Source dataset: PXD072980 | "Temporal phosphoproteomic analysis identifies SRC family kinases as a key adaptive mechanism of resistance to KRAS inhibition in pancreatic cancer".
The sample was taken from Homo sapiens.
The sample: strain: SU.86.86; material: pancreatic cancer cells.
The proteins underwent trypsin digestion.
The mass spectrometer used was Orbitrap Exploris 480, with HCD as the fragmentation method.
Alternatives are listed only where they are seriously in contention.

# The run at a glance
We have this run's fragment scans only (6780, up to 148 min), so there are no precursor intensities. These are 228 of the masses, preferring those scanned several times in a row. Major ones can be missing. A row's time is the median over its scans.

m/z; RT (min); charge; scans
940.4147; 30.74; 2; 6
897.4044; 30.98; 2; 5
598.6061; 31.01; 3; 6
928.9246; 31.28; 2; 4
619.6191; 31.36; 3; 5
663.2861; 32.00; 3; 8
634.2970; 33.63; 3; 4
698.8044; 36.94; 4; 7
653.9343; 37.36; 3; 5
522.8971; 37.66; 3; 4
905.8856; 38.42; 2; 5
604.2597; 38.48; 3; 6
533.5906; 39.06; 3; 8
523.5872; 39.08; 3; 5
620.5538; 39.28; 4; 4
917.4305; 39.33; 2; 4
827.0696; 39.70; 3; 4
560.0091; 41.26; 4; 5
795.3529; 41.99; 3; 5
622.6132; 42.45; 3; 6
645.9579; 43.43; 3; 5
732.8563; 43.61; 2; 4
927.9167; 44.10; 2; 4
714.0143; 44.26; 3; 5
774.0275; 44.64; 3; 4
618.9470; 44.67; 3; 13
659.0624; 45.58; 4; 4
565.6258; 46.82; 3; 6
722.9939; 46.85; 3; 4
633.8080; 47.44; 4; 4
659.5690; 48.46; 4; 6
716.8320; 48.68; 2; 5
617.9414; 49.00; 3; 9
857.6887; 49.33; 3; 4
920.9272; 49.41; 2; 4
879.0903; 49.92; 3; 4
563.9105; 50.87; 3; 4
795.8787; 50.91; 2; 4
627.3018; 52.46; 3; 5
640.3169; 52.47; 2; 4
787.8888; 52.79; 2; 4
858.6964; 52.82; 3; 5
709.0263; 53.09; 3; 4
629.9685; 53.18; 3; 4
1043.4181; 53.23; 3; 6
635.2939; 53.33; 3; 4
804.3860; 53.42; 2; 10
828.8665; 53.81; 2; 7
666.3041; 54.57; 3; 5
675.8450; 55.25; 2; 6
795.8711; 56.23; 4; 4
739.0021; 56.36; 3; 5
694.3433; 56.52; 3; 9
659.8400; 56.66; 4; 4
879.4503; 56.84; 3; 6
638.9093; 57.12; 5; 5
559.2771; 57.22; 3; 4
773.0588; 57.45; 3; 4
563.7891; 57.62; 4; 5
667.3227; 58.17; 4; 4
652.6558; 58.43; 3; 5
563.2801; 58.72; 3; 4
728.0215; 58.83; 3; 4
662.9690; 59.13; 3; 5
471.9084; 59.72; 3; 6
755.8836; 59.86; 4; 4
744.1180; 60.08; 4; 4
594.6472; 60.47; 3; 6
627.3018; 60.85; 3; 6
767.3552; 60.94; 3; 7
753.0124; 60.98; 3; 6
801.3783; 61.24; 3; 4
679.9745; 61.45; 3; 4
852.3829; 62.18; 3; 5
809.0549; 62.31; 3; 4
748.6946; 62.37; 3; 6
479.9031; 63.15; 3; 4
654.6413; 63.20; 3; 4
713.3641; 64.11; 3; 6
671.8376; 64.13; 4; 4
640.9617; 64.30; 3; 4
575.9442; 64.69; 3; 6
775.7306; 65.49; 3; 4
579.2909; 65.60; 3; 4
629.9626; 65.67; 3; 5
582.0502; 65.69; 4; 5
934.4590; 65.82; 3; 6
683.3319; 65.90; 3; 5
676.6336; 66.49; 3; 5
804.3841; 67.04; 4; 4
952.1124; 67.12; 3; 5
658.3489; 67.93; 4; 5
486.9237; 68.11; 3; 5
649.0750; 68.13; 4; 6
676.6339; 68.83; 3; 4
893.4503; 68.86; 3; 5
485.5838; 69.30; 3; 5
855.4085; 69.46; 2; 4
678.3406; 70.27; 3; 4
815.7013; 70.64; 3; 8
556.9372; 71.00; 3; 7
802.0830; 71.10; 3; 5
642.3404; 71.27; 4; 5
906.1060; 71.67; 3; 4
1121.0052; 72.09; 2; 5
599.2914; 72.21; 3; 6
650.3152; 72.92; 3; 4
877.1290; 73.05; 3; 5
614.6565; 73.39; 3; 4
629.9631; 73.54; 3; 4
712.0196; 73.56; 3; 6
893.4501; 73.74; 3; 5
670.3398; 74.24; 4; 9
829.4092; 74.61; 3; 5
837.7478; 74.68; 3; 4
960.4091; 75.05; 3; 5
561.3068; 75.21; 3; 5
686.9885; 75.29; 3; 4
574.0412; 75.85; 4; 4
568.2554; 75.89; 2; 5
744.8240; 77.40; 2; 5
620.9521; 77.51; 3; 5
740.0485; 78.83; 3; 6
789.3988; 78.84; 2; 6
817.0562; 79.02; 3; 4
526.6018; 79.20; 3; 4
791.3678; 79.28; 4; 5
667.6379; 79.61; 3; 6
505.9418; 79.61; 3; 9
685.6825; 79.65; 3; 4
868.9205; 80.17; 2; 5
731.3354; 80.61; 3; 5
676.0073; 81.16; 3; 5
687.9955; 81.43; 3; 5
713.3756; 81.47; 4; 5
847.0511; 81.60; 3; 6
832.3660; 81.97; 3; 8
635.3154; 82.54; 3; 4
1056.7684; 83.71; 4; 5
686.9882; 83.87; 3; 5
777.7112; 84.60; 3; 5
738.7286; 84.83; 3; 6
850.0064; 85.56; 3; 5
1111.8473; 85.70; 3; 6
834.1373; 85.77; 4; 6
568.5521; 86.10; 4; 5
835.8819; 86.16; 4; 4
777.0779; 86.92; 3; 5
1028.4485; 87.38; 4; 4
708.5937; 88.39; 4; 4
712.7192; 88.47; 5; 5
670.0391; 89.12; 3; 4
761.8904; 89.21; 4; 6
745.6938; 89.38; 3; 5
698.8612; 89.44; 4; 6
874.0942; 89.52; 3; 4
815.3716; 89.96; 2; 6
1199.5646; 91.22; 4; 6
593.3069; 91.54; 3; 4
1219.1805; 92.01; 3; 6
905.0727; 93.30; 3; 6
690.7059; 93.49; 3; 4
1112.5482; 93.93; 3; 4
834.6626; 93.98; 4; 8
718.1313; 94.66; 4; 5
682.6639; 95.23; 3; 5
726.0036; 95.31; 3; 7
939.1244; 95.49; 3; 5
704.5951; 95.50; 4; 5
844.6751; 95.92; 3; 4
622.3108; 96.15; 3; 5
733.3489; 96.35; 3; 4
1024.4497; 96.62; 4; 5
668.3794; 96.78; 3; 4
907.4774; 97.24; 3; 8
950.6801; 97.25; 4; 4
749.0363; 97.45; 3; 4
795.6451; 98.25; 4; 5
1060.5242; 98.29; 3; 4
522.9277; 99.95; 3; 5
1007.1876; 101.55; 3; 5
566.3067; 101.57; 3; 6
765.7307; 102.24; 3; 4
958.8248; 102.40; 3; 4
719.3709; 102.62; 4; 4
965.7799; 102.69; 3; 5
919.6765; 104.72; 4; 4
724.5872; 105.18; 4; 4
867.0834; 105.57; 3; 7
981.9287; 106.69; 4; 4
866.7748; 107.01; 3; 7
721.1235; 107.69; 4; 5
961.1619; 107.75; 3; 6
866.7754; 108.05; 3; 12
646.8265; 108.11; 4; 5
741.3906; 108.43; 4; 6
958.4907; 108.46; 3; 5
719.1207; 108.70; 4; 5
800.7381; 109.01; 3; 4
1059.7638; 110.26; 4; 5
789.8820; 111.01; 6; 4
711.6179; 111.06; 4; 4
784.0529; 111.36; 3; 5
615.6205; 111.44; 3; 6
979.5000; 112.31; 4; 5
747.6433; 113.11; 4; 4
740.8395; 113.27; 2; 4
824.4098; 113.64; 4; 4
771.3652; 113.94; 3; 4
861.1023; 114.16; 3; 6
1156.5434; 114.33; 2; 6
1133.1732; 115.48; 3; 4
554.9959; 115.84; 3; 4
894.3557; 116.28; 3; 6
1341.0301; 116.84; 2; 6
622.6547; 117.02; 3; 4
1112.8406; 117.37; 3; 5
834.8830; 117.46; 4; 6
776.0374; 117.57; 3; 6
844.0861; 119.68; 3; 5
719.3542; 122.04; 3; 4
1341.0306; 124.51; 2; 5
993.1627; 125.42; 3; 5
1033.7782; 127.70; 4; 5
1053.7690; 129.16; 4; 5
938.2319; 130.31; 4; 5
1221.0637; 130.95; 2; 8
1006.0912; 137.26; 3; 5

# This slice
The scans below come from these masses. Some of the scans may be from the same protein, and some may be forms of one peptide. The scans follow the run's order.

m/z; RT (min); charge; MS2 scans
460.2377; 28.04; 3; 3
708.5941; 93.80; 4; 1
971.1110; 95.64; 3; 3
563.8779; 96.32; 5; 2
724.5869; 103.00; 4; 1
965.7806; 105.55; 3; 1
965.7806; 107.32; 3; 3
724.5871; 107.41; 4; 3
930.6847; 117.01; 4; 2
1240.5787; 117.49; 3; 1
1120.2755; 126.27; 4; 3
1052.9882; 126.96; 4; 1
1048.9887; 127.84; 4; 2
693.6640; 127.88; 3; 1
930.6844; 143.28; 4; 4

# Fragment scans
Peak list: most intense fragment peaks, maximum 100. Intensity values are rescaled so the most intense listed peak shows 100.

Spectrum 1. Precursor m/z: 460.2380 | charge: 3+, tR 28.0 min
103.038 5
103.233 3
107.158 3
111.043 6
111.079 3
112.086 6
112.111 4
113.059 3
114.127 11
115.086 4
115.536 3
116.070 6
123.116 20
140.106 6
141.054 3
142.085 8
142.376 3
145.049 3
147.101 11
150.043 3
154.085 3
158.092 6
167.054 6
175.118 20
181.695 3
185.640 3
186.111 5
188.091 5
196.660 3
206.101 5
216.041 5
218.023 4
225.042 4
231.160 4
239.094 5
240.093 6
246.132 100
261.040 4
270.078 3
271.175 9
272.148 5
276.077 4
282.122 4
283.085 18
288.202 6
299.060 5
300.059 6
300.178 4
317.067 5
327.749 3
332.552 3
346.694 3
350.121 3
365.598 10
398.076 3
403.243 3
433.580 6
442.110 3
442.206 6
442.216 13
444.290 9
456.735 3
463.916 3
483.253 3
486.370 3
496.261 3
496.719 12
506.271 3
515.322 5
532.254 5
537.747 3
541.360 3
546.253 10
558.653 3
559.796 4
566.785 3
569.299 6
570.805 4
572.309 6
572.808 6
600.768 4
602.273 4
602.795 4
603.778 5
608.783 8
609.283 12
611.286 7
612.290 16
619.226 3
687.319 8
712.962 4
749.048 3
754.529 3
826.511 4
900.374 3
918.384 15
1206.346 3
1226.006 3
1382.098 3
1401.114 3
First choice: [+304.2071]-RAC[+57.0215]Y[+79.9663]GVLR (very high)
Peak assignments:
| m/z | ion |
|---|---|
| 175.118 | y1 |
| 288.202 | y2 |
| 444.290 | y4 |
| 687.319 | y5 |
| 918.384 | y7 |
| 231.160 | b1++ |
| 346.694 | b3++ |
| 496.719 | b5++ |
| 546.253 | b6++ |
| 602.795 | b7++ |
| 158.092 | y1-NH3 |
| 271.175 | y2-NH3 |
| 515.322 | b2-NH3 |
| 112.086 | R-NH3 immonium |
| 216.041 | Y(ph) immonium |

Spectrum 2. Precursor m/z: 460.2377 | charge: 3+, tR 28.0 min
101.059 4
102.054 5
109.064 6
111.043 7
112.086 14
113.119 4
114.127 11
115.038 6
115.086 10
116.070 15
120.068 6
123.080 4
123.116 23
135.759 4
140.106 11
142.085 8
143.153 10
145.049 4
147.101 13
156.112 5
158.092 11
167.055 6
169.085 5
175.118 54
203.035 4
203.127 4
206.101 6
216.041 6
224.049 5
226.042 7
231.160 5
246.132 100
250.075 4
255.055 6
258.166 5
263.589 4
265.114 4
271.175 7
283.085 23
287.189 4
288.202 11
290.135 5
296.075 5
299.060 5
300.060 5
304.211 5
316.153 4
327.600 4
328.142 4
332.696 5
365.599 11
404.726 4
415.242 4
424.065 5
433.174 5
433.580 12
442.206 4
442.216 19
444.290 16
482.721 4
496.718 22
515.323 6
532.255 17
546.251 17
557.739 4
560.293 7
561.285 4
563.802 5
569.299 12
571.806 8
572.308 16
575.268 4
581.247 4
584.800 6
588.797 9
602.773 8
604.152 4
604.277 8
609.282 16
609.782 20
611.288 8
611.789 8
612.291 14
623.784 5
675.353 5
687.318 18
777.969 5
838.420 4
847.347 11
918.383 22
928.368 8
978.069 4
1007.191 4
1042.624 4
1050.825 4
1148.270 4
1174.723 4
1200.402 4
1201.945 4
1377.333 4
The same precursor as scan 1 and at about the same time. The peaks in common include that scan's b1++, b5++, b6++, y1, y2, y4, y5 and y7.
First choice: [+304.2071]-RAC[+57.0215]Y[+79.9663]GVLR (very high)
Peak assignments:
| m/z | ion |
|---|---|
| 175.118 | y1 |
| 288.202 | y2 |
| 444.290 | y4 |
| 687.318 | y5 |
| 847.347 | y6 |
| 918.383 | y7 |
| 231.160 | b1++ |
| 496.718 | b5++ |
| 546.251 | b6++ |
| 158.092 | y1-NH3 |
| 271.175 | y2-NH3 |
| 515.323 | b2-NH3 |
| 258.166 | b2-NH3++ |
| 675.353 | b3-NH3 |
| 112.086 | R-NH3 immonium |
| 216.041 | Y(ph) immonium |

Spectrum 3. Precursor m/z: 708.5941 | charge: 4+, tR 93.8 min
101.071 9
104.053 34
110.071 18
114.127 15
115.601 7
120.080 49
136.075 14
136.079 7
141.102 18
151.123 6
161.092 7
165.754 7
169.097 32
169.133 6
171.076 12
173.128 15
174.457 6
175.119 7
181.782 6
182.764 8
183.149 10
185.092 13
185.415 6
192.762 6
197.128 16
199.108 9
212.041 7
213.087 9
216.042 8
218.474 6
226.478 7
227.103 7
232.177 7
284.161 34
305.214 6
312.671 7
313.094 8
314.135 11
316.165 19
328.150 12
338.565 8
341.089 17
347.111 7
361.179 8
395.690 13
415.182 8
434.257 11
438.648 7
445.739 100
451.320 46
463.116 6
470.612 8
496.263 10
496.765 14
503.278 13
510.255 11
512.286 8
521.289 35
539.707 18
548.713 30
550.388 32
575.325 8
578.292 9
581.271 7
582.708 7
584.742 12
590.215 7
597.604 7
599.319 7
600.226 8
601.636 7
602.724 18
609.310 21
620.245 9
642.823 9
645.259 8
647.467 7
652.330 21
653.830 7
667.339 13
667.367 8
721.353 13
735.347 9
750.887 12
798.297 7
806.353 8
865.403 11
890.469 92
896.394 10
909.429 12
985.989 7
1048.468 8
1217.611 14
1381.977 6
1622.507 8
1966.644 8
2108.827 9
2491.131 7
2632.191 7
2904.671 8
First choice: [+304.2071]-ESM[+15.9949]C[+57.0215]STPAFPVSPETPY[+79.9663]VK[+304.2071] (high)
Peak assignments:
| m/z | ion |
|---|---|
| 451.320 | y1 |
| 550.388 | y2 |
| 890.469 | y4 |
| 445.739 | y4++ |
| 496.263 | y5++ |
| 1217.611 | y7 |
| 609.310 | y7++ |
| 750.887 | y10++ |
| 434.257 | b1 |
| 521.289 | b2 |
| 503.278 | b2-H2O |
| 284.161 | internal PVS |
| 314.135 | internal SPE |
| 316.165 | internal PAF |
| 328.150 | internal PET |
| 415.182 | internal SPET |
| 510.255 | internal PVSPE |
| 512.286 | internal PAFPV |
| 599.319 | internal PAFPVS |
| 104.053 | M immonium |
| 120.080 | F immonium |
| 136.075 | Y immonium |
| 216.042 | Y(ph) immonium |
| 305.214 | tag ion |

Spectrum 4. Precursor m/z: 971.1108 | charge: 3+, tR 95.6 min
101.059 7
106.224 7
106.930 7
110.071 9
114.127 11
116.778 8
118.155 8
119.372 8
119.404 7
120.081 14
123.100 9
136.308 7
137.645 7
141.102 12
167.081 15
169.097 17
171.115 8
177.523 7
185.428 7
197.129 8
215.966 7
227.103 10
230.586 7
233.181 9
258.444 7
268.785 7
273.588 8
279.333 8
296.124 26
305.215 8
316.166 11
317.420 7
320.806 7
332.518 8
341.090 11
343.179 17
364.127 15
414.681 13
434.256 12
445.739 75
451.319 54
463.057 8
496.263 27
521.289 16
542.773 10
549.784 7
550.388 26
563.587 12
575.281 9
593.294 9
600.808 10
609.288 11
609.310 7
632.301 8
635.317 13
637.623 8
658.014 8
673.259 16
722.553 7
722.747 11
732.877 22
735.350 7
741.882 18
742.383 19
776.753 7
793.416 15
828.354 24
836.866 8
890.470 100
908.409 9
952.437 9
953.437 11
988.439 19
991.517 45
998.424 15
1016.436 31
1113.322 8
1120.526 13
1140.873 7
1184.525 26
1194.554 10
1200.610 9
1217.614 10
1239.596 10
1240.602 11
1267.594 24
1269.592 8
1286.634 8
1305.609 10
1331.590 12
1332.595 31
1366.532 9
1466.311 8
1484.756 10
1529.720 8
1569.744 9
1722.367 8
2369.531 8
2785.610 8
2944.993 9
Relative to scan 3, this peptide measures about 79.96 Da heavier. Recurring here: scan 3's b2, y1, y2, y4, y4++, y5++, y7 and y7++.
First choice: [+304.2071]-ESM[+15.9949]C[+57.0215]STPAFPVS[+79.9663]PETPY[+79.9663]VK[+304.2071] (very high)
Peak assignments:
| m/z | ion |
|---|---|
| 451.319 | y1 |
| 550.388 | y2 |
| 793.416 | y3 |
| 890.470 | y4 |
| 445.739 | y4++ |
| 991.517 | y5 |
| 496.263 | y5++ |
| 1217.614 | y7 |
| 609.310 | y7++ |
| 434.256 | b1 |
| 521.289 | b2 |
| 828.354 | b4 |
| 1016.436 | b6 |
| 1184.525 | b8 |
| 1331.590 | b9 |
| 1286.634 | y8-H3PO4 |
| 741.882 | y10-H3PO4++ |
| 952.437 | b6-CH4SO |
| 998.424 | b6-H2O |
| 1120.526 | b8-CH4SO |
| 1267.594 | b9-CH4SO |
| 988.439 | a6 |
| 141.102 | internal PA-CO |
| 169.097 | internal PA |
| 197.129 | internal PV |
| 227.103 | internal PE |
| 316.166 | internal PAF |
| 341.090 | internal PY[+79.9663] |
| 364.127 | internal PVS[+79.9663] |
| 120.081 | F immonium |
| 305.215 | tag ion |
| 742.383 | y10-H3PO4++ isotope |
| 953.437 | b6-CH4SO isotope |

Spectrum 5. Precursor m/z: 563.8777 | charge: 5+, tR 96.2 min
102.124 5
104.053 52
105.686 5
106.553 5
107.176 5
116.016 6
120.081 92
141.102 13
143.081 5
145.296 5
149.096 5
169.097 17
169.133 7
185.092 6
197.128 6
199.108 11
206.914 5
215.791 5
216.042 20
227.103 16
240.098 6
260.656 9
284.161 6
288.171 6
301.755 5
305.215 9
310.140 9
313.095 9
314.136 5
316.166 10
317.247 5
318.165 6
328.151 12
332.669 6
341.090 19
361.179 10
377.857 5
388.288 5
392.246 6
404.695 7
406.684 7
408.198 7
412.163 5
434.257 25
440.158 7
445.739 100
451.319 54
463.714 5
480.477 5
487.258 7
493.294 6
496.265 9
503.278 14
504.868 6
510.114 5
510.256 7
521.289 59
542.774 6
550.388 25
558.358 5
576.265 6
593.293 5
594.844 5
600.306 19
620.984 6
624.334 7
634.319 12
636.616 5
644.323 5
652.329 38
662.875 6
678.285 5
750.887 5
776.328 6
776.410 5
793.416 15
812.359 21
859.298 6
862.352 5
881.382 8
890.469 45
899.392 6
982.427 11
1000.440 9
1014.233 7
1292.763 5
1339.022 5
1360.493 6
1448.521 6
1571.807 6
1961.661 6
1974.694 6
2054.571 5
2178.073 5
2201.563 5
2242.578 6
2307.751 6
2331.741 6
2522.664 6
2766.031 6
Compared with scan 3, the neutral mass is about 16.00 Da lighter. The peaks in common include that scan's b1, b2, y1, y2, y4, y4++, y5++ and y10++.
First choice: [+304.2071]-ESMC[+57.0215]STPAFPVSPETPY[+79.9663]VK[+304.2071] (very high)
Peak assignments:
| m/z | ion |
|---|---|
| 451.319 | y1 |
| 550.388 | y2 |
| 793.416 | y3 |
| 890.469 | y4 |
| 445.739 | y4++ |
| 496.265 | y5++ |
| 750.887 | y10++ |
| 434.257 | b1 |
| 521.289 | b2 |
| 652.329 | b3 |
| 812.359 | b4 |
| 899.392 | b5 |
| 1000.440 | b6 |
| 487.258 | y5-H2O++ |
| 600.306 | y7-H2O++ |
| 503.278 | b2-H2O |
| 634.319 | b3-H2O |
| 881.382 | b5-H2O |
| 982.427 | b6-H2O |
| 493.294 | a2 |
| 624.334 | a3 |
| 141.102 | internal PA-CO |
| 169.097 | internal PA |
| 169.133 | internal PV-CO |
| 185.092 | internal SP |
| 197.128 | internal PV |
| 199.108 | internal TP |
| 227.103 | internal PE |
| 284.161 | internal PVS |
| 310.140 | internal PET-H2O |
| 313.095 | internal PY[+79.9663]-CO |
| 314.136 | internal SPE |
| 316.166 | internal PAF |
| 328.151 | internal PET |
| 341.090 | internal PY[+79.9663] |
| 440.158 | internal PY[+79.9663]V |
| 510.256 | internal PVSPE |
| 104.053 | M immonium |
| 120.081 | F immonium |
| 216.042 | Y(ph) immonium |
| 305.215 | tag ion |

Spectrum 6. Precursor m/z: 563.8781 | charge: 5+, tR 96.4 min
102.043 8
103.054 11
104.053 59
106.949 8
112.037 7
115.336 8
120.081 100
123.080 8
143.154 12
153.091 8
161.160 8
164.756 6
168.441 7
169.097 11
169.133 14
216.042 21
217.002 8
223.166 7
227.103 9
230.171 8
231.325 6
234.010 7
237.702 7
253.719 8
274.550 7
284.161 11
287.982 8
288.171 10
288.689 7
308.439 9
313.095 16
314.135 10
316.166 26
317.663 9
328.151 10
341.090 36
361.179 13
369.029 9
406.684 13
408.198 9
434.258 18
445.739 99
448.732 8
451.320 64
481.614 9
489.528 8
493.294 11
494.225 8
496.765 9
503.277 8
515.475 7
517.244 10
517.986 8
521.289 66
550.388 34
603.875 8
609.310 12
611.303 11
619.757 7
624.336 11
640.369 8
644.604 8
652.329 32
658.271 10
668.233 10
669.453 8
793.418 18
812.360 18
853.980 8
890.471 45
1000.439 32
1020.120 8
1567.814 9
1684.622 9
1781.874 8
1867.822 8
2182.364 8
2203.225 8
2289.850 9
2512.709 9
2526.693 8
Same precursor as scan 5 and at about the same time. Shared peaks include scan 5's b3, b4, b6, y1, y2, y3, y4 and y4++.
First choice: [+304.2071]-ESMC[+57.0215]STPAFPVSPETPY[+79.9663]VK[+304.2071] (very high)
Peak assignments:
| m/z | ion |
|---|---|
| 451.320 | y1 |
| 550.388 | y2 |
| 793.418 | y3 |
| 890.471 | y4 |
| 445.739 | y4++ |
| 609.310 | y7++ |
| 434.258 | b1 |
| 521.289 | b2 |
| 652.329 | b3 |
| 812.360 | b4 |
| 1000.439 | b6 |
| 503.277 | b2-H2O |
| 493.294 | a2 |
| 624.336 | a3 |
| 169.097 | internal PA |
| 227.103 | internal PE |
| 284.161 | internal PVS |
| 313.095 | internal PY[+79.9663]-CO |
| 314.135 | internal SPE |
| 316.166 | internal PAF |
| 328.151 | internal PET |
| 341.090 | internal PY[+79.9663] |
| 611.303 | internal PVSPET |
| 668.233 | internal PETPY[+79.9663] |
| 104.053 | M immonium |
| 120.081 | F immonium |
| 216.042 | Y(ph) immonium |

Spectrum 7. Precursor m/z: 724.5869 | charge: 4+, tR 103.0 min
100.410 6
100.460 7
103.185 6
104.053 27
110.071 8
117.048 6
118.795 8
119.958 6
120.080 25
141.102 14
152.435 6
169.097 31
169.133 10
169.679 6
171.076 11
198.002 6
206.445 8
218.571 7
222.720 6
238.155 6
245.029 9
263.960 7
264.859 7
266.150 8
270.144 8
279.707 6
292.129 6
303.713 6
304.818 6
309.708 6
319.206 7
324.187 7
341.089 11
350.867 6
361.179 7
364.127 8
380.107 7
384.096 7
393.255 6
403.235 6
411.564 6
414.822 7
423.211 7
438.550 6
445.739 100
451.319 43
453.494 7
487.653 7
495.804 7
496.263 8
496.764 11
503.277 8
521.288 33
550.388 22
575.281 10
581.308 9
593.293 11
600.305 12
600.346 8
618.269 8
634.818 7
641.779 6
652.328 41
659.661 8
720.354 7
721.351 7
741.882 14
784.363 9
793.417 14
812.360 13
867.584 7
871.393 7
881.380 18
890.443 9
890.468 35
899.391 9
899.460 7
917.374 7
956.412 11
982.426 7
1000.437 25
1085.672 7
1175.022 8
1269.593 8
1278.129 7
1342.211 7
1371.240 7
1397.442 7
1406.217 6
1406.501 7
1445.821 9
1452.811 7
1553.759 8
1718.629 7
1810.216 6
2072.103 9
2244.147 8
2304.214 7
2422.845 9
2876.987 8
Against scan 6, the neutral mass is about 79.96 Da heavier. Recurring here: scan 6's b3, b4, b6, y1, y2, y3, y4 and y4++.
First choice: [+304.2071]-ESMC[+57.0215]STPAFPVS[+79.9663]PETPY[+79.9663]VK[+304.2071] (moderate) / [+304.2071]-ESMC[+57.0215]STPAFPVSPET[+79.9663]PY[+79.9663]VK[+304.2071] (very low)
The site of the modification is ambiguous.
Peak assignments for the first candidate:
| m/z | ion |
|---|---|
| 451.319 | y1 |
| 550.388 | y2 |
| 793.417 | y3 |
| 890.468 | y4 |
| 445.739 | y4++ |
| 496.263 | y5++ |
| 521.288 | b2 |
| 652.328 | b3 |
| 812.360 | b4 |
| 899.391 | b5 |
| 1000.437 | b6 |
| 600.305 | y7-H2O++ |
| 741.882 | y10-H3PO4++ |
| 899.460 | y13-H3PO4++ |
| 503.277 | b2-H2O |
| 881.380 | b5-H2O |
| 982.426 | b6-H2O |
| 784.363 | a4 |
| 871.393 | a5 |
| 141.102 | internal PA-CO |
| 169.097 | internal PA |
| 270.144 | internal TPA |
| 341.089 | internal PY[+79.9663] |
| 364.127 | internal PVS[+79.9663] |
| 104.053 | M immonium |
| 120.080 | F immonium |

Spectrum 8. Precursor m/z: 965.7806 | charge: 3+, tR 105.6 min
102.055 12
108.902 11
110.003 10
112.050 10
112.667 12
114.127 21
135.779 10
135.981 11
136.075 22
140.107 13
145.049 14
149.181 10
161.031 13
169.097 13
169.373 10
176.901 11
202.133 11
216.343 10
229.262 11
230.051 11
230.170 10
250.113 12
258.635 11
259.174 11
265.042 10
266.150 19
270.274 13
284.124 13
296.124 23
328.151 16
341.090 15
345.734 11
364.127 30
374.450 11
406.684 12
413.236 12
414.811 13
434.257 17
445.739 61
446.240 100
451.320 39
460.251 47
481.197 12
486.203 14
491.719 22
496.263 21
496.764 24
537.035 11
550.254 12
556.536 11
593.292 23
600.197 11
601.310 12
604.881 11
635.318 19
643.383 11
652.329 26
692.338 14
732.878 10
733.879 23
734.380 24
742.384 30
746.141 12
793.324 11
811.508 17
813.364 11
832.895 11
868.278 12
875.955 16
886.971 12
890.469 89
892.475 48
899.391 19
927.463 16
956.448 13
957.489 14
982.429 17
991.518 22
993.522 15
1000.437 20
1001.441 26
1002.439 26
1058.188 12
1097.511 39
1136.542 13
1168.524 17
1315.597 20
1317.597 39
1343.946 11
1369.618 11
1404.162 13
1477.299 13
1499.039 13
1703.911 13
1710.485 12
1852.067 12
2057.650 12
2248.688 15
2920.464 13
Against scan 6, the neutral mass is about 79.97 Da heavier. Shared peaks include scan 6's b1, b3, b6, y1, y4 and y4++.
First choice: [+304.2071]-ESMC[+57.0215]STPAFPVS[+79.9663]PETPY[+79.9663]VK[+304.2071] (very high)
Peak assignments:
| m/z | ion |
|---|---|
| 451.320 | y1 |
| 890.469 | y4 |
| 445.739 | y4++ |
| 991.518 | y5 |
| 496.263 | y5++ |
| 434.257 | b1 |
| 652.329 | b3 |
| 899.391 | b5 |
| 1000.437 | b6 |
| 1168.524 | b8 |
| 1315.597 | b9 |
| 982.429 | b6-H2O |
| 328.151 | internal PET |
| 364.127 | internal PVS[+79.9663] |
| 102.055 | E immonium |
| 136.075 | Y immonium |
| 496.764 | y5++ isotope |
| 1001.441 | b6 isotope |
| 1002.439 | b6 2nd isotope |

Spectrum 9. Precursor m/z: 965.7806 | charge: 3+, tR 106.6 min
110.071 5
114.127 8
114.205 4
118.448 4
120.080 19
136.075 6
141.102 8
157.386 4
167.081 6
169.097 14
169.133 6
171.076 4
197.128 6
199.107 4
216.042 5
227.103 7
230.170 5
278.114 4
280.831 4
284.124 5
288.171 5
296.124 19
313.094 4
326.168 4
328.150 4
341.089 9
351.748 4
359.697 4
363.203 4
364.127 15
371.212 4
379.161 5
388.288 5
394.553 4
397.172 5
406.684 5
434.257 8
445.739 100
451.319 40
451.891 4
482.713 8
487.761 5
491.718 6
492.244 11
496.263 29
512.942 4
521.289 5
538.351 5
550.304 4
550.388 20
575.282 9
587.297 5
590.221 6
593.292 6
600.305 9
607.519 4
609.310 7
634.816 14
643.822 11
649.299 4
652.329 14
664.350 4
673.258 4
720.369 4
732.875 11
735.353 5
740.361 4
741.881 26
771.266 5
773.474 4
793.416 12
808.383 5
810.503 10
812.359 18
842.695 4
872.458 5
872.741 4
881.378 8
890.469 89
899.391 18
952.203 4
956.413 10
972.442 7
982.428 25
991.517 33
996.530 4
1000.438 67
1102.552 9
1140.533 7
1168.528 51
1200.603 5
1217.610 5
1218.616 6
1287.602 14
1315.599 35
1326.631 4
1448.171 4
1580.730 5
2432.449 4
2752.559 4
Same precursor as scan 8. The peaks in common include that scan's b6, b8, b9, y1, y4, y4++, y5 and y5++.
First choice: [+304.2071]-ESMC[+57.0215]STPAFPVS[+79.9663]PETPY[+79.9663]VK[+304.2071] (very high)
Peak assignments:
| m/z | ion |
|---|---|
| 451.319 | y1 |
| 550.388 | y2 |
| 793.416 | y3 |
| 890.469 | y4 |
| 445.739 | y4++ |
| 991.517 | y5 |
| 496.263 | y5++ |
| 1217.610 | y7 |
| 609.310 | y7++ |
| 1580.730 | y10 |
| 434.257 | b1 |
| 521.289 | b2 |
| 652.329 | b3 |
| 812.359 | b4 |
| 899.391 | b5 |
| 1000.438 | b6 |
| 1168.528 | b8 |
| 1315.599 | b9 |
| 872.458 | y4-H2O |
| 1102.552 | y6-H2O |
| 600.305 | y7-H2O++ |
| 643.822 | y8-H3PO4++ |
| 741.881 | y10-H3PO4++ |
| 881.378 | b5-H2O |
| 982.428 | b6-H2O |
| 972.442 | a6 |
| 1140.533 | a8 |
| 1287.602 | a9 |
| 1448.171 | p++ |
| 141.102 | internal PA-CO |
| 169.097 | internal PA |
| 169.133 | internal PV-CO |
| 197.128 | internal PV |
| 199.107 | internal TP |
| 227.103 | internal PE |
| 313.094 | internal PY[+79.9663]-CO |
| 328.150 | internal PET |
| 341.089 | internal PY[+79.9663] |
| 364.127 | internal PVS[+79.9663] |
| 590.221 | internal PVS[+79.9663]PE |
| 120.080 | F immonium |
| 136.075 | Y immonium |
| 216.042 | Y(ph) immonium |
| 1218.616 | y7 isotope |

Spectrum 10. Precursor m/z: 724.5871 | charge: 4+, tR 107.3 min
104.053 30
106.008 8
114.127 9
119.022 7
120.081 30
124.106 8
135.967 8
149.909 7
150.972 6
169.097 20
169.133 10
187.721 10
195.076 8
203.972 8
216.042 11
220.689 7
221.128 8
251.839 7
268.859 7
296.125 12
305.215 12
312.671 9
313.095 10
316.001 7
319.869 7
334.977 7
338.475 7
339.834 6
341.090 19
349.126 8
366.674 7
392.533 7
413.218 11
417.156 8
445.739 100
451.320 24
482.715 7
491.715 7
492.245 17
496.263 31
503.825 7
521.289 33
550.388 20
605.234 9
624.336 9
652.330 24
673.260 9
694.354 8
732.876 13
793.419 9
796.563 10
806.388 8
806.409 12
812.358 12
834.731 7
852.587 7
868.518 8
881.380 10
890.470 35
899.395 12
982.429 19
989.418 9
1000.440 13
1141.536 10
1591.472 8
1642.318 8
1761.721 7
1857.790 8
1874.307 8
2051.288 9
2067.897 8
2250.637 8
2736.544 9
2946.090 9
Same neutral mass as scan 8, at another charge, but 2 min later. The peaks in common include scan 8's b3, b5, b6, y1, y4, y4++ and y5++.
First choice: [+304.2071]-ESMC[+57.0215]STPAFPVS[+79.9663]PETPY[+79.9663]VK[+304.2071] (high) / [+304.2071]-ESMC[+57.0215]ST[+79.9663]PAFPVSPETPY[+79.9663]VK[+304.2071] (very low)
The site of the modification is ambiguous.
Peak assignments for the first candidate:
| m/z | ion |
|---|---|
| 451.320 | y1 |
| 550.388 | y2 |
| 793.419 | y3 |
| 890.470 | y4 |
| 445.739 | y4++ |
| 496.263 | y5++ |
| 521.289 | b2 |
| 652.330 | b3 |
| 812.358 | b4 |
| 899.395 | b5 |
| 1000.440 | b6 |
| 881.380 | b5-H2O |
| 982.429 | b6-H2O |
| 624.336 | a3 |
| 169.097 | internal PA |
| 313.095 | internal PY[+79.9663]-CO |
| 341.090 | internal PY[+79.9663] |
| 413.218 | internal PAFP |
| 104.053 | M immonium |
| 120.081 | F immonium |
| 216.042 | Y(ph) immonium |
| 305.215 | tag ion |

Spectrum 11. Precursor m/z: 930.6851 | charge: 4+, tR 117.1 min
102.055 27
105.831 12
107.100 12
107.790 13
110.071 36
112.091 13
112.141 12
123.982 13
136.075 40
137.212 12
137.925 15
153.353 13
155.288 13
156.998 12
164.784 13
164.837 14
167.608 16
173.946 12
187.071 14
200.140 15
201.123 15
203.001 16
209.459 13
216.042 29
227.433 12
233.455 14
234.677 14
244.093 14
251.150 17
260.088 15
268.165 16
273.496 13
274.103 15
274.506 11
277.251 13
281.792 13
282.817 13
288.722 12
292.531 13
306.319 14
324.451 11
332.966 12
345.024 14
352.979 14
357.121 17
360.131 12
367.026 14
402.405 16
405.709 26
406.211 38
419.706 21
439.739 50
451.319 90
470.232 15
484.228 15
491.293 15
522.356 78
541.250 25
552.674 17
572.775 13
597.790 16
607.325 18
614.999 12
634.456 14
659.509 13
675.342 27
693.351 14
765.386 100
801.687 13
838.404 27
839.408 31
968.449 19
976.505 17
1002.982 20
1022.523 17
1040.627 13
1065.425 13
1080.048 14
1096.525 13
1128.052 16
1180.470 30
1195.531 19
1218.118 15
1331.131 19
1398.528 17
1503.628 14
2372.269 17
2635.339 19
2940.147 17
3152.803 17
First choice: [+304.2071]-WDS[+79.9663]YENLSADGEVLHTQGPVDGSLY[+79.9663]AK[+304.2071] (high)
Peak assignments:
| m/z | ion |
|---|---|
| 451.319 | y1 |
| 522.356 | y2 |
| 765.386 | y3 |
| 439.739 | y4++ |
| 1022.523 | y6 |
| 491.293 | b1 |
| 1065.425 | b5 |
| 675.342 | b3-H3PO4 |
| 838.404 | b4-H3PO4 |
| 244.093 | internal ADG |
| 260.088 | internal DGS |
| 274.103 | internal SAD |
| 102.055 | E immonium |
| 110.071 | H immonium |
| 136.075 | Y immonium |
| 216.042 | Y(ph) immonium |

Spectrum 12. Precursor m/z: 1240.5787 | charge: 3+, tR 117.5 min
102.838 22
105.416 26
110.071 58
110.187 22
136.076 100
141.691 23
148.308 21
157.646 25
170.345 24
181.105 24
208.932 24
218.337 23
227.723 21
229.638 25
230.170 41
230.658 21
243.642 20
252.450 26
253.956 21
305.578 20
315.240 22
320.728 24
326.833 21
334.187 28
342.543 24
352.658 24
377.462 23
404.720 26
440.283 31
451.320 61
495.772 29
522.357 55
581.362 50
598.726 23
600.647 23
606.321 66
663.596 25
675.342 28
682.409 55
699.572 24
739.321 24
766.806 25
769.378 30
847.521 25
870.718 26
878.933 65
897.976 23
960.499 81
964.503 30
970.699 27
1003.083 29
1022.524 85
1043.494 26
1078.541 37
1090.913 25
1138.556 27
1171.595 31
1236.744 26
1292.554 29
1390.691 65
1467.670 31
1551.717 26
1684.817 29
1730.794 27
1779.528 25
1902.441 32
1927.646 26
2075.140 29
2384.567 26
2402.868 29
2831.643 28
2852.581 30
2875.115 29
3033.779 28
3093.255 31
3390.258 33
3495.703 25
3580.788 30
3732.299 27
Same neutral mass as scan 11, in a different charge state and at about the same time. A modification may sit on another residue here, which would move the fragments between the two sites. Recurring here: scan 11's y1, y2 and y6.
First choice: [+304.2071]-WDSY[+79.9663]ENLSADGEVLHTQGPVDGSLY[+79.9663]AK[+304.2071] (low) / [+304.2071]-WDS[+79.9663]YENLSADGEVLHTQGPVDGSLY[+79.9663]AK[+304.2071] (very low)
The site of the modification is ambiguous.
Peak assignments for the first candidate:
| m/z | ion |
|---|---|
| 451.320 | y1 |
| 522.357 | y2 |
| 1022.524 | y6 |
| 1390.691 | y10 |
| 878.933 | y13++ |
| 606.321 | b2 |
| 1292.554 | b7 |
| 675.342 | b3-H2O |
| 110.071 | H immonium |
| 136.076 | Y immonium |

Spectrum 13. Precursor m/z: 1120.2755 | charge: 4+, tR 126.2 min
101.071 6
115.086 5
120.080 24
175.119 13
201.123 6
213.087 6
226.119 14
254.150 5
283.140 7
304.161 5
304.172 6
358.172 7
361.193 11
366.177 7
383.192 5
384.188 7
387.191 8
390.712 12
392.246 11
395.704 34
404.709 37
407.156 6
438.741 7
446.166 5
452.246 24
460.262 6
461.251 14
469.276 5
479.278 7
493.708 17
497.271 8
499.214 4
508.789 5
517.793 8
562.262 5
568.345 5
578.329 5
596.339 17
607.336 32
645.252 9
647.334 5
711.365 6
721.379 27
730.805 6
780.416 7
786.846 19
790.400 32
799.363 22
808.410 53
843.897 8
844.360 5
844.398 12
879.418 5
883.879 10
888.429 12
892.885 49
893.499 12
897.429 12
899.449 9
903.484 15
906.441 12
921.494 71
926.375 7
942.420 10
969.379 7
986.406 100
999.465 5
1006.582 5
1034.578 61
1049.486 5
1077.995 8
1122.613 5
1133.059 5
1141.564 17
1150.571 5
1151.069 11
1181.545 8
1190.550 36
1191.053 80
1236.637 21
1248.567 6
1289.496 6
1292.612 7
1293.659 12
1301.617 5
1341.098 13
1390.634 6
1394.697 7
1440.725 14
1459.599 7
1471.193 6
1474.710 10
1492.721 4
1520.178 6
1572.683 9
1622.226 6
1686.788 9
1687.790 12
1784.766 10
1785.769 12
First choice: [+304.2071]-SSQNSLLSDGFGSNVGEDPQGTLVPDLGLGMDGPY[+79.9663]ERER (very high)
Peak assignments:
| m/z | ion |
|---|---|
| 175.119 | y1 |
| 304.161 | y2 |
| 460.262 | y3 |
| 986.406 | y7 |
| 493.708 | y7++ |
| 1289.496 | y10 |
| 645.252 | y10++ |
| 1459.599 | y12 |
| 1572.683 | y13 |
| 786.846 | y13++ |
| 844.360 | y14++ |
| 1784.766 | y15 |
| 892.885 | y15++ |
| 942.420 | y16++ |
| 1049.486 | y18++ |
| 1077.995 | y19++ |
| 1190.550 | y21++ |
| 1341.098 | y24++ |
| 1390.634 | y25++ |
| 392.246 | b1 |
| 479.278 | b2 |
| 607.336 | b3 |
| 721.379 | b4 |
| 808.410 | b5 |
| 921.494 | b6 |
| 1034.578 | b7 |
| 1236.637 | b9 |
| 1293.659 | b10 |
| 1440.725 | b11 |
| 969.379 | y7-NH3 |
| 883.879 | y15-H2O++ |
| 1181.545 | y21-H2O++ |
| 790.400 | b5-H2O |
| 903.484 | b6-H2O |
| 780.416 | a5 |
| 893.499 | a6 |
| 1006.582 | a7 |
| 201.123 | internal SL |
| 213.087 | internal DP |
| 226.119 | internal PQ |
| 283.140 | internal PQG |
| 358.172 | internal GSNV |
| 383.192 | internal PDLG |
| 384.188 | internal PQGT |
| 407.156 | internal SDGF |
| 497.271 | internal PQGTL |
| 596.339 | internal PQGTLV |
| 101.071 | Q immonium |
| 120.080 | F immonium |
| 1191.053 | y21++ isotope |
| 1785.769 | y15 isotope |

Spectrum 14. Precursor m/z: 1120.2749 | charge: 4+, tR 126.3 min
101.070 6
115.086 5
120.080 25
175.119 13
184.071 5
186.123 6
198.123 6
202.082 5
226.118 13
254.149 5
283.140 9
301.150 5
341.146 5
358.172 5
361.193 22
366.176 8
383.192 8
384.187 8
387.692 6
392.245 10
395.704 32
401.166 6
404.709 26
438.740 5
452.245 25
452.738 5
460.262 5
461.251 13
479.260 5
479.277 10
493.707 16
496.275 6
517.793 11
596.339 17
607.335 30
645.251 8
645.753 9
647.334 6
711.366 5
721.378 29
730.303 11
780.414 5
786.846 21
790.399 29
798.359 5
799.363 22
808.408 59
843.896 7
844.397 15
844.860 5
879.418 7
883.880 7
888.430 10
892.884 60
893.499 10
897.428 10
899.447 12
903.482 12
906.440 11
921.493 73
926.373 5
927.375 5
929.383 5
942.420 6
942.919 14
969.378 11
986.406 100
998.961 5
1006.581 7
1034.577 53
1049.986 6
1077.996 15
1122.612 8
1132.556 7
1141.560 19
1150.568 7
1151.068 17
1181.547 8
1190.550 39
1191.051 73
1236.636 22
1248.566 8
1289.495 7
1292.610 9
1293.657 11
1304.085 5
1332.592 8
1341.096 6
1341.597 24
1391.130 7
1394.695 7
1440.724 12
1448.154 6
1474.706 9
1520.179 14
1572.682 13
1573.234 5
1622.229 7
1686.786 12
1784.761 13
Same precursor as scan 13 and at about the same time. The peaks in common include that scan's y13, y13++, y15, y15++, y16++, y19++, y21++ and y24++.
First choice: [+304.2071]-SSQNSLLSDGFGSNVGEDPQGTLVPDLGLGMDGPY[+79.9663]ERER (very high)
Peak assignments:
| m/z | ion |
|---|---|
| 175.119 | y1 |
| 460.262 | y3 |
| 929.383 | y6 |
| 986.406 | y7 |
| 493.707 | y7++ |
| 1289.495 | y10 |
| 645.251 | y10++ |
| 730.303 | y12++ |
| 1572.682 | y13 |
| 786.846 | y13++ |
| 1784.761 | y15 |
| 892.884 | y15++ |
| 942.420 | y16++ |
| 998.961 | y17++ |
| 1077.996 | y19++ |
| 1190.550 | y21++ |
| 1341.096 | y24++ |
| 392.245 | b1 |
| 479.277 | b2 |
| 607.335 | b3 |
| 721.378 | b4 |
| 808.408 | b5 |
| 921.493 | b6 |
| 1034.577 | b7 |
| 1236.636 | b9 |
| 1293.657 | b10 |
| 1440.724 | b11 |
| 969.378 | y7-NH3 |
| 883.880 | y15-H2O++ |
| 1181.547 | y21-H2O++ |
| 1332.592 | y24-NH3++ |
| 790.399 | b5-H2O |
| 903.482 | b6-H2O |
| 780.414 | a5 |
| 893.499 | a6 |
| 1006.581 | a7 |
| 184.071 | internal NS-H2O |
| 198.123 | internal PQ-CO |
| 202.082 | internal NS |
| 226.118 | internal PQ |
| 283.140 | internal PQG |
| 301.150 | internal SNV |
| 341.146 | internal DPQ |
| 358.172 | internal GSNV |
| 383.192 | internal PDLG |
| 384.187 | internal PQGT |
| 401.166 | internal VGED |
| 496.275 | internal PDLGL |
| 596.339 | internal PQGTLV |
| 101.070 | Q immonium |
| 120.080 | F immonium |
| 645.753 | y10++ isotope |
| 1191.051 | y21++ isotope |

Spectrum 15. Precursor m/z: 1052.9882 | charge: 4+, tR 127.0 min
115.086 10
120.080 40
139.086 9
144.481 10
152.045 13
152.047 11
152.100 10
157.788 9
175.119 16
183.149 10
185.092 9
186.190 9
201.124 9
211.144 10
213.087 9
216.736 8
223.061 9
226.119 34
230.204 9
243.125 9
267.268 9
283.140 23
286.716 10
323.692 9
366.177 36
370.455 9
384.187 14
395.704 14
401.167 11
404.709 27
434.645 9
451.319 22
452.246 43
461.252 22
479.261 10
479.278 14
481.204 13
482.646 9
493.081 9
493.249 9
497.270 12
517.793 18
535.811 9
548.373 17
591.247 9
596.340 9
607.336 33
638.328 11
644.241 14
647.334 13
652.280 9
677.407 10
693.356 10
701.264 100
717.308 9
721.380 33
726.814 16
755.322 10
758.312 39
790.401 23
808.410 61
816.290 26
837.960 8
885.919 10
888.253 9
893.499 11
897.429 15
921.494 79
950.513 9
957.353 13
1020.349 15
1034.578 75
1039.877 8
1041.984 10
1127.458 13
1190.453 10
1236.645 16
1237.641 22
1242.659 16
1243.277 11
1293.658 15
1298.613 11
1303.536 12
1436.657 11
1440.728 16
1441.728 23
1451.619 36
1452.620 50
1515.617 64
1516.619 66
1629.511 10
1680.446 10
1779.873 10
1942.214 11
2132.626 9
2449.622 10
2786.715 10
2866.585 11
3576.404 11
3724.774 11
Against scan 14, this peptide measures about 269.15 Da lighter. Shared peaks include scan 14's b4, b5, b6, b7, b9, b10, b11 and y1. Shifted by that mass, divided by the ion's charge: that scan's y10 to 1020.349 (y8 here), y13 to 1303.536 (y11 here), y15 to 1515.617 (y13 here), y15++ to 758.312 (y13++ here).
First choice: [+304.2071]-SSQNSLLSDGFGSNVGEDPQGTLVPDLGLGM[+15.9949]DGPY[+79.9663]ER (high)
Peak assignments:
| m/z | ion |
|---|---|
| 175.119 | y1 |
| 644.241 | y4 |
| 701.264 | y5 |
| 816.290 | y6 |
| 1020.349 | y8 |
| 1190.453 | y10 |
| 1303.536 | y11 |
| 1515.617 | y13 |
| 758.312 | y13++ |
| 479.278 | b2 |
| 607.336 | b3 |
| 721.380 | b4 |
| 808.410 | b5 |
| 921.494 | b6 |
| 1034.578 | b7 |
| 1236.645 | b9 |
| 1293.658 | b10 |
| 1440.728 | b11 |
| 1451.619 | y13-CH4SO |
| 790.401 | b5-H2O |
| 1779.873 | b15-H2O |
| 893.499 | a6 |
| 283.140 | internal PQG |
| 384.187 | internal PQGT |
| 401.167 | internal VGED |
| 497.270 | internal PQGTL |
| 596.340 | internal PQGTLV |
| 120.080 | F immonium |
| 1237.641 | b9 isotope |
| 1441.728 | b11 isotope |
| 1452.620 | y13-CH4SO isotope |
| 1516.619 | y13 isotope |

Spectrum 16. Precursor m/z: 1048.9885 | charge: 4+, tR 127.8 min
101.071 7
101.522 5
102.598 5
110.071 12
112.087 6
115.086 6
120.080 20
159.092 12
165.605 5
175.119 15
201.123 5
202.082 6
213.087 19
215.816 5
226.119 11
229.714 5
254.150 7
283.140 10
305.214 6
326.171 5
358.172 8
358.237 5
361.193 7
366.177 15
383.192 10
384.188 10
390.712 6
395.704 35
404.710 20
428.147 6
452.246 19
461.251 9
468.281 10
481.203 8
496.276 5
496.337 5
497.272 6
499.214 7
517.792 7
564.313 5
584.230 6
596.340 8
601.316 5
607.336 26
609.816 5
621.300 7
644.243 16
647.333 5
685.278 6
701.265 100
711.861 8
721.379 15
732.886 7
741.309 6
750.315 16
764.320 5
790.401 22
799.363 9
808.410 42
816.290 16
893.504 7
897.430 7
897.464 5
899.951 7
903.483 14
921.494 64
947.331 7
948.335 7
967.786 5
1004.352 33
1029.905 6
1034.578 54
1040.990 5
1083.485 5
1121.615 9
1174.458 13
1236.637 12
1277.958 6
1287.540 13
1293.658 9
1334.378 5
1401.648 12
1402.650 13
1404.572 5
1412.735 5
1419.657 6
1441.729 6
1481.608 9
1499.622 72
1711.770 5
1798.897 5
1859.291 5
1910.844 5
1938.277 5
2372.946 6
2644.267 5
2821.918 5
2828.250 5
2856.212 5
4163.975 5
Relative to scan 15, this peptide measures about 16.00 Da lighter. Recurring here: that scan's b6, b7, b9, b10, y1, y4, y5 and y6. Moved by the same mass, divided by the ion's charge: scan 15's y8 to 1004.352, y10 to 1174.458, y11 to 1287.540, y13 to 1499.622, y13++ to 750.315.
First choice: [+304.2071]-SSQNSLLSDGFGSNVGEDPQGTLVPDLGLGMDGPY[+79.9663]ER (very high)
Peak assignments:
| m/z | ion |
|---|---|
| 175.119 | y1 |
| 644.243 | y4 |
| 701.265 | y5 |
| 816.290 | y6 |
| 947.331 | y7 |
| 1004.352 | y8 |
| 1174.458 | y10 |
| 1287.540 | y11 |
| 1499.622 | y13 |
| 750.315 | y13++ |
| 1711.770 | y15 |
| 607.336 | b3 |
| 721.379 | b4 |
| 808.410 | b5 |
| 921.494 | b6 |
| 1034.578 | b7 |
| 1121.615 | b8 |
| 1236.637 | b9 |
| 1293.658 | b10 |
| 1481.608 | y13-H2O |
| 741.309 | y13-H2O++ |
| 790.401 | b5-H2O |
| 903.483 | b6-H2O |
| 893.504 | a6 |
| 201.123 | internal SL |
| 202.082 | internal NS |
| 213.087 | internal DP |
| 226.119 | internal PQ |
| 283.140 | internal PQG |
| 326.171 | internal PDL |
| 358.172 | internal GSNV |
| 383.192 | internal PDLG |
| 384.188 | internal PQGT |
| 496.276 | internal PDLGL |
| 497.272 | internal PQGTL |
| 596.340 | internal PQGTLV |
| 101.071 | Q immonium |
| 112.087 | R-NH3 immonium |
| 120.080 | F immonium |
| 305.214 | tag ion |
| 948.335 | y7 isotope |

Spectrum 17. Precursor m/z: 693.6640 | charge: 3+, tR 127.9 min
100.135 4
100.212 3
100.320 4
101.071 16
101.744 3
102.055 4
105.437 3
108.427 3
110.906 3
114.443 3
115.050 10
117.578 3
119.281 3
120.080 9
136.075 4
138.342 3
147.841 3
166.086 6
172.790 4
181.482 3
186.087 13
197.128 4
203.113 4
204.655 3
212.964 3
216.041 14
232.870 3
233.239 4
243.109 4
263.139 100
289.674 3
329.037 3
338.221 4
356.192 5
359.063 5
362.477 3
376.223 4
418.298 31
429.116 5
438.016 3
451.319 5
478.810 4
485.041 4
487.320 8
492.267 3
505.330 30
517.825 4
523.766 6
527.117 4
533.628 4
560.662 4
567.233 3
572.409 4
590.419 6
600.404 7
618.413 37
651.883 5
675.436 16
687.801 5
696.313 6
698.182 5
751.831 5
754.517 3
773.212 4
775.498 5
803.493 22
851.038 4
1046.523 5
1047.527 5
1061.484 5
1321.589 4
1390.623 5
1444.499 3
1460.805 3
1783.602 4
First choice: [+304.2071]-LSLGQY[+79.9663]DNDAGGQLPF (very high)
Peak assignments:
| m/z | ion |
|---|---|
| 166.086 | y1 |
| 263.139 | y2 |
| 376.223 | y3 |
| 418.298 | b1 |
| 505.330 | b2 |
| 618.413 | b3 |
| 675.436 | b4 |
| 803.493 | b5 |
| 1046.523 | b6 |
| 1390.623 | b9 |
| 487.320 | b2-H2O |
| 600.404 | b3-H2O |
| 590.419 | a3 |
| 775.498 | a5 |
| 115.050 | internal GG |
| 186.087 | internal GQ |
| 243.109 | internal GGQ |
| 356.192 | internal GGQL |
| 359.063 | internal Y[+79.9663]D |
| 429.116 | internal GQY[+79.9663] |
| 101.071 | Q immonium |
| 120.080 | F immonium |
| 136.075 | Y immonium |
| 216.041 | Y(ph) immonium |
| 1047.527 | b6 isotope |

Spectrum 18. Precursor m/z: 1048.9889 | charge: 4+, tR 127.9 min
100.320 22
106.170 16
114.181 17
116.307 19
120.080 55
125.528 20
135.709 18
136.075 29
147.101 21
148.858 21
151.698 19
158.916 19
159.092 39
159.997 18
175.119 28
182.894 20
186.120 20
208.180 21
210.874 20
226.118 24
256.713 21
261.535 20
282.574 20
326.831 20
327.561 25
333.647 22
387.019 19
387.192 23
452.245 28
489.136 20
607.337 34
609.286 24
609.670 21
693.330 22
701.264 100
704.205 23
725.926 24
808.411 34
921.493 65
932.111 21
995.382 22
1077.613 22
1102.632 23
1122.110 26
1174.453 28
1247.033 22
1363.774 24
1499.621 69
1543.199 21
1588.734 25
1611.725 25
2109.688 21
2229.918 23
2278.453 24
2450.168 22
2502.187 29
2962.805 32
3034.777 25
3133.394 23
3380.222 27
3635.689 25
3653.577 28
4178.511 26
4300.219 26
The same precursor as scan 16 and at about the same time. Shared peaks include scan 16's b3, b5, b6, y1, y5, y10 and y13.
First choice: [+304.2071]-SSQNSLLSDGFGSNVGEDPQGTLVPDLGLGMDGPY[+79.9663]ER (low)
Peak assignments:
| m/z | ion |
|---|---|
| 175.119 | y1 |
| 701.264 | y5 |
| 1174.453 | y10 |
| 1499.621 | y13 |
| 607.337 | b3 |
| 808.411 | b5 |
| 921.493 | b6 |
| 120.080 | F immonium |
| 136.075 | Y immonium |

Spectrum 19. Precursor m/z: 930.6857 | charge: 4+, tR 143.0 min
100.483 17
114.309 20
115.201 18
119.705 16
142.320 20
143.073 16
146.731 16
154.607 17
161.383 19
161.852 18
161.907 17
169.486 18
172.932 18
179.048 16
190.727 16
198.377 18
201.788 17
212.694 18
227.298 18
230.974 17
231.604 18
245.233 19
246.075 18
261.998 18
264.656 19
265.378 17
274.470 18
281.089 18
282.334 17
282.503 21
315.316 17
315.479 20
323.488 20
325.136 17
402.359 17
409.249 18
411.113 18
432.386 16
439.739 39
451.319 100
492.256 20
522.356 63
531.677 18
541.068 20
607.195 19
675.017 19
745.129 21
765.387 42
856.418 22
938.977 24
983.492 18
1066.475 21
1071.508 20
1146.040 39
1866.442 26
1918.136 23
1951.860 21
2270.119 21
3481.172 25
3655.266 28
First choice: [+304.2071]-WDSY[+79.9663]ENLSADGEVLHTQGPVDGSLY[+79.9663]AK[+304.2071] (very low) / [+304.2071]-WDSYENLS[+79.9663]ADGEVLHTQGPVDGSLY[+79.9663]AK[+304.2071] (very low) / [+304.2071]-WDSYENLSADGEVLHT[+79.9663]QGPVDGSLY[+79.9663]AK[+304.2071] (very low) / [+304.2071]-WDSYENLSADGEVLHTQGPVDGS[+79.9663]LY[+79.9663]AK[+304.2071] (very low)
The site of the modification is ambiguous.
Peak assignments for the first candidate:
| m/z | ion |
|---|---|
| 451.319 | y1 |
| 522.356 | y2 |
| 765.387 | y3 |
| 439.739 | y4++ |
| 2270.119 | y18 |

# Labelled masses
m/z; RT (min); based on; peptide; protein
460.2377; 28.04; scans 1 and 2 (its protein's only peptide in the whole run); [+304.2071]-RAC[+57.0215]Y[+79.9663]GVLR; RPS3 (rests on one peptide)
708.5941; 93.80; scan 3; [+304.2071]-ESM[+15.9949]C[+57.0215]STPAFPVSPETPY[+79.9663]VK[+304.2071]; TNS3
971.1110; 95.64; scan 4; [+304.2071]-ESM[+15.9949]C[+57.0215]STPAFPVS[+79.9663]PETPY[+79.9663]VK[+304.2071]; TNS3
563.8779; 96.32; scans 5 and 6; [+304.2071]-ESMC[+57.0215]STPAFPVSPETPY[+79.9663]VK[+304.2071]; TNS3
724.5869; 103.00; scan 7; [+304.2071]-ESMC[+57.0215]STPAFPVS[+79.9663]PETPY[+79.9663]VK[+304.2071] (site uncertain); TNS3
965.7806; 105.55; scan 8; [+304.2071]-ESMC[+57.0215]STPAFPVS[+79.9663]PETPY[+79.9663]VK[+304.2071]; TNS3
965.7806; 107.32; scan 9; [+304.2071]-ESMC[+57.0215]STPAFPVS[+79.9663]PETPY[+79.9663]VK[+304.2071]; TNS3
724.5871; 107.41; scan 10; [+304.2071]-ESMC[+57.0215]STPAFPVS[+79.9663]PETPY[+79.9663]VK[+304.2071] (site uncertain); TNS3
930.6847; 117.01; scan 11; [+304.2071]-WDS[+79.9663]YENLSADGEVLHTQGPVDGSLY[+79.9663]AK[+304.2071]; TNS3
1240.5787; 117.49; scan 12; [+304.2071]-WDSY[+79.9663]ENLSADGEVLHTQGPVDGSLY[+79.9663]AK[+304.2071] (site uncertain); TNS3
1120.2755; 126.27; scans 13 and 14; [+304.2071]-SSQNSLLSDGFGSNVGEDPQGTLVPDLGLGMDGPY[+79.9663]ERER; TNS3
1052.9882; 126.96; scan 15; [+304.2071]-SSQNSLLSDGFGSNVGEDPQGTLVPDLGLGM[+15.9949]DGPY[+79.9663]ER; TNS3
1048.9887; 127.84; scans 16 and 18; [+304.2071]-SSQNSLLSDGFGSNVGEDPQGTLVPDLGLGMDGPY[+79.9663]ER; TNS3
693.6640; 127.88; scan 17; [+304.2071]-LSLGQY[+79.9663]DNDAGGQLPF; TNS3
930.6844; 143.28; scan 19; [+304.2071]-WDSY[+79.9663]ENLSADGEVLHTQGPVDGSLY[+79.9663]AK[+304.2071] (only a guess); TNS3, if the peptide is right

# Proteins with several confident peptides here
- Scans 3, 4, 5, 6, 7, 8, 9, 10, 11, 12, 13, 14, 15, 16 and 17: 5 peptides of Tensin-3 (TNS3, Q68CZ2). These scans cover residues 330-356, 515-553, 775-790 and 839-857 of its 1445 residues. Scans 18 and 19 may belong here too.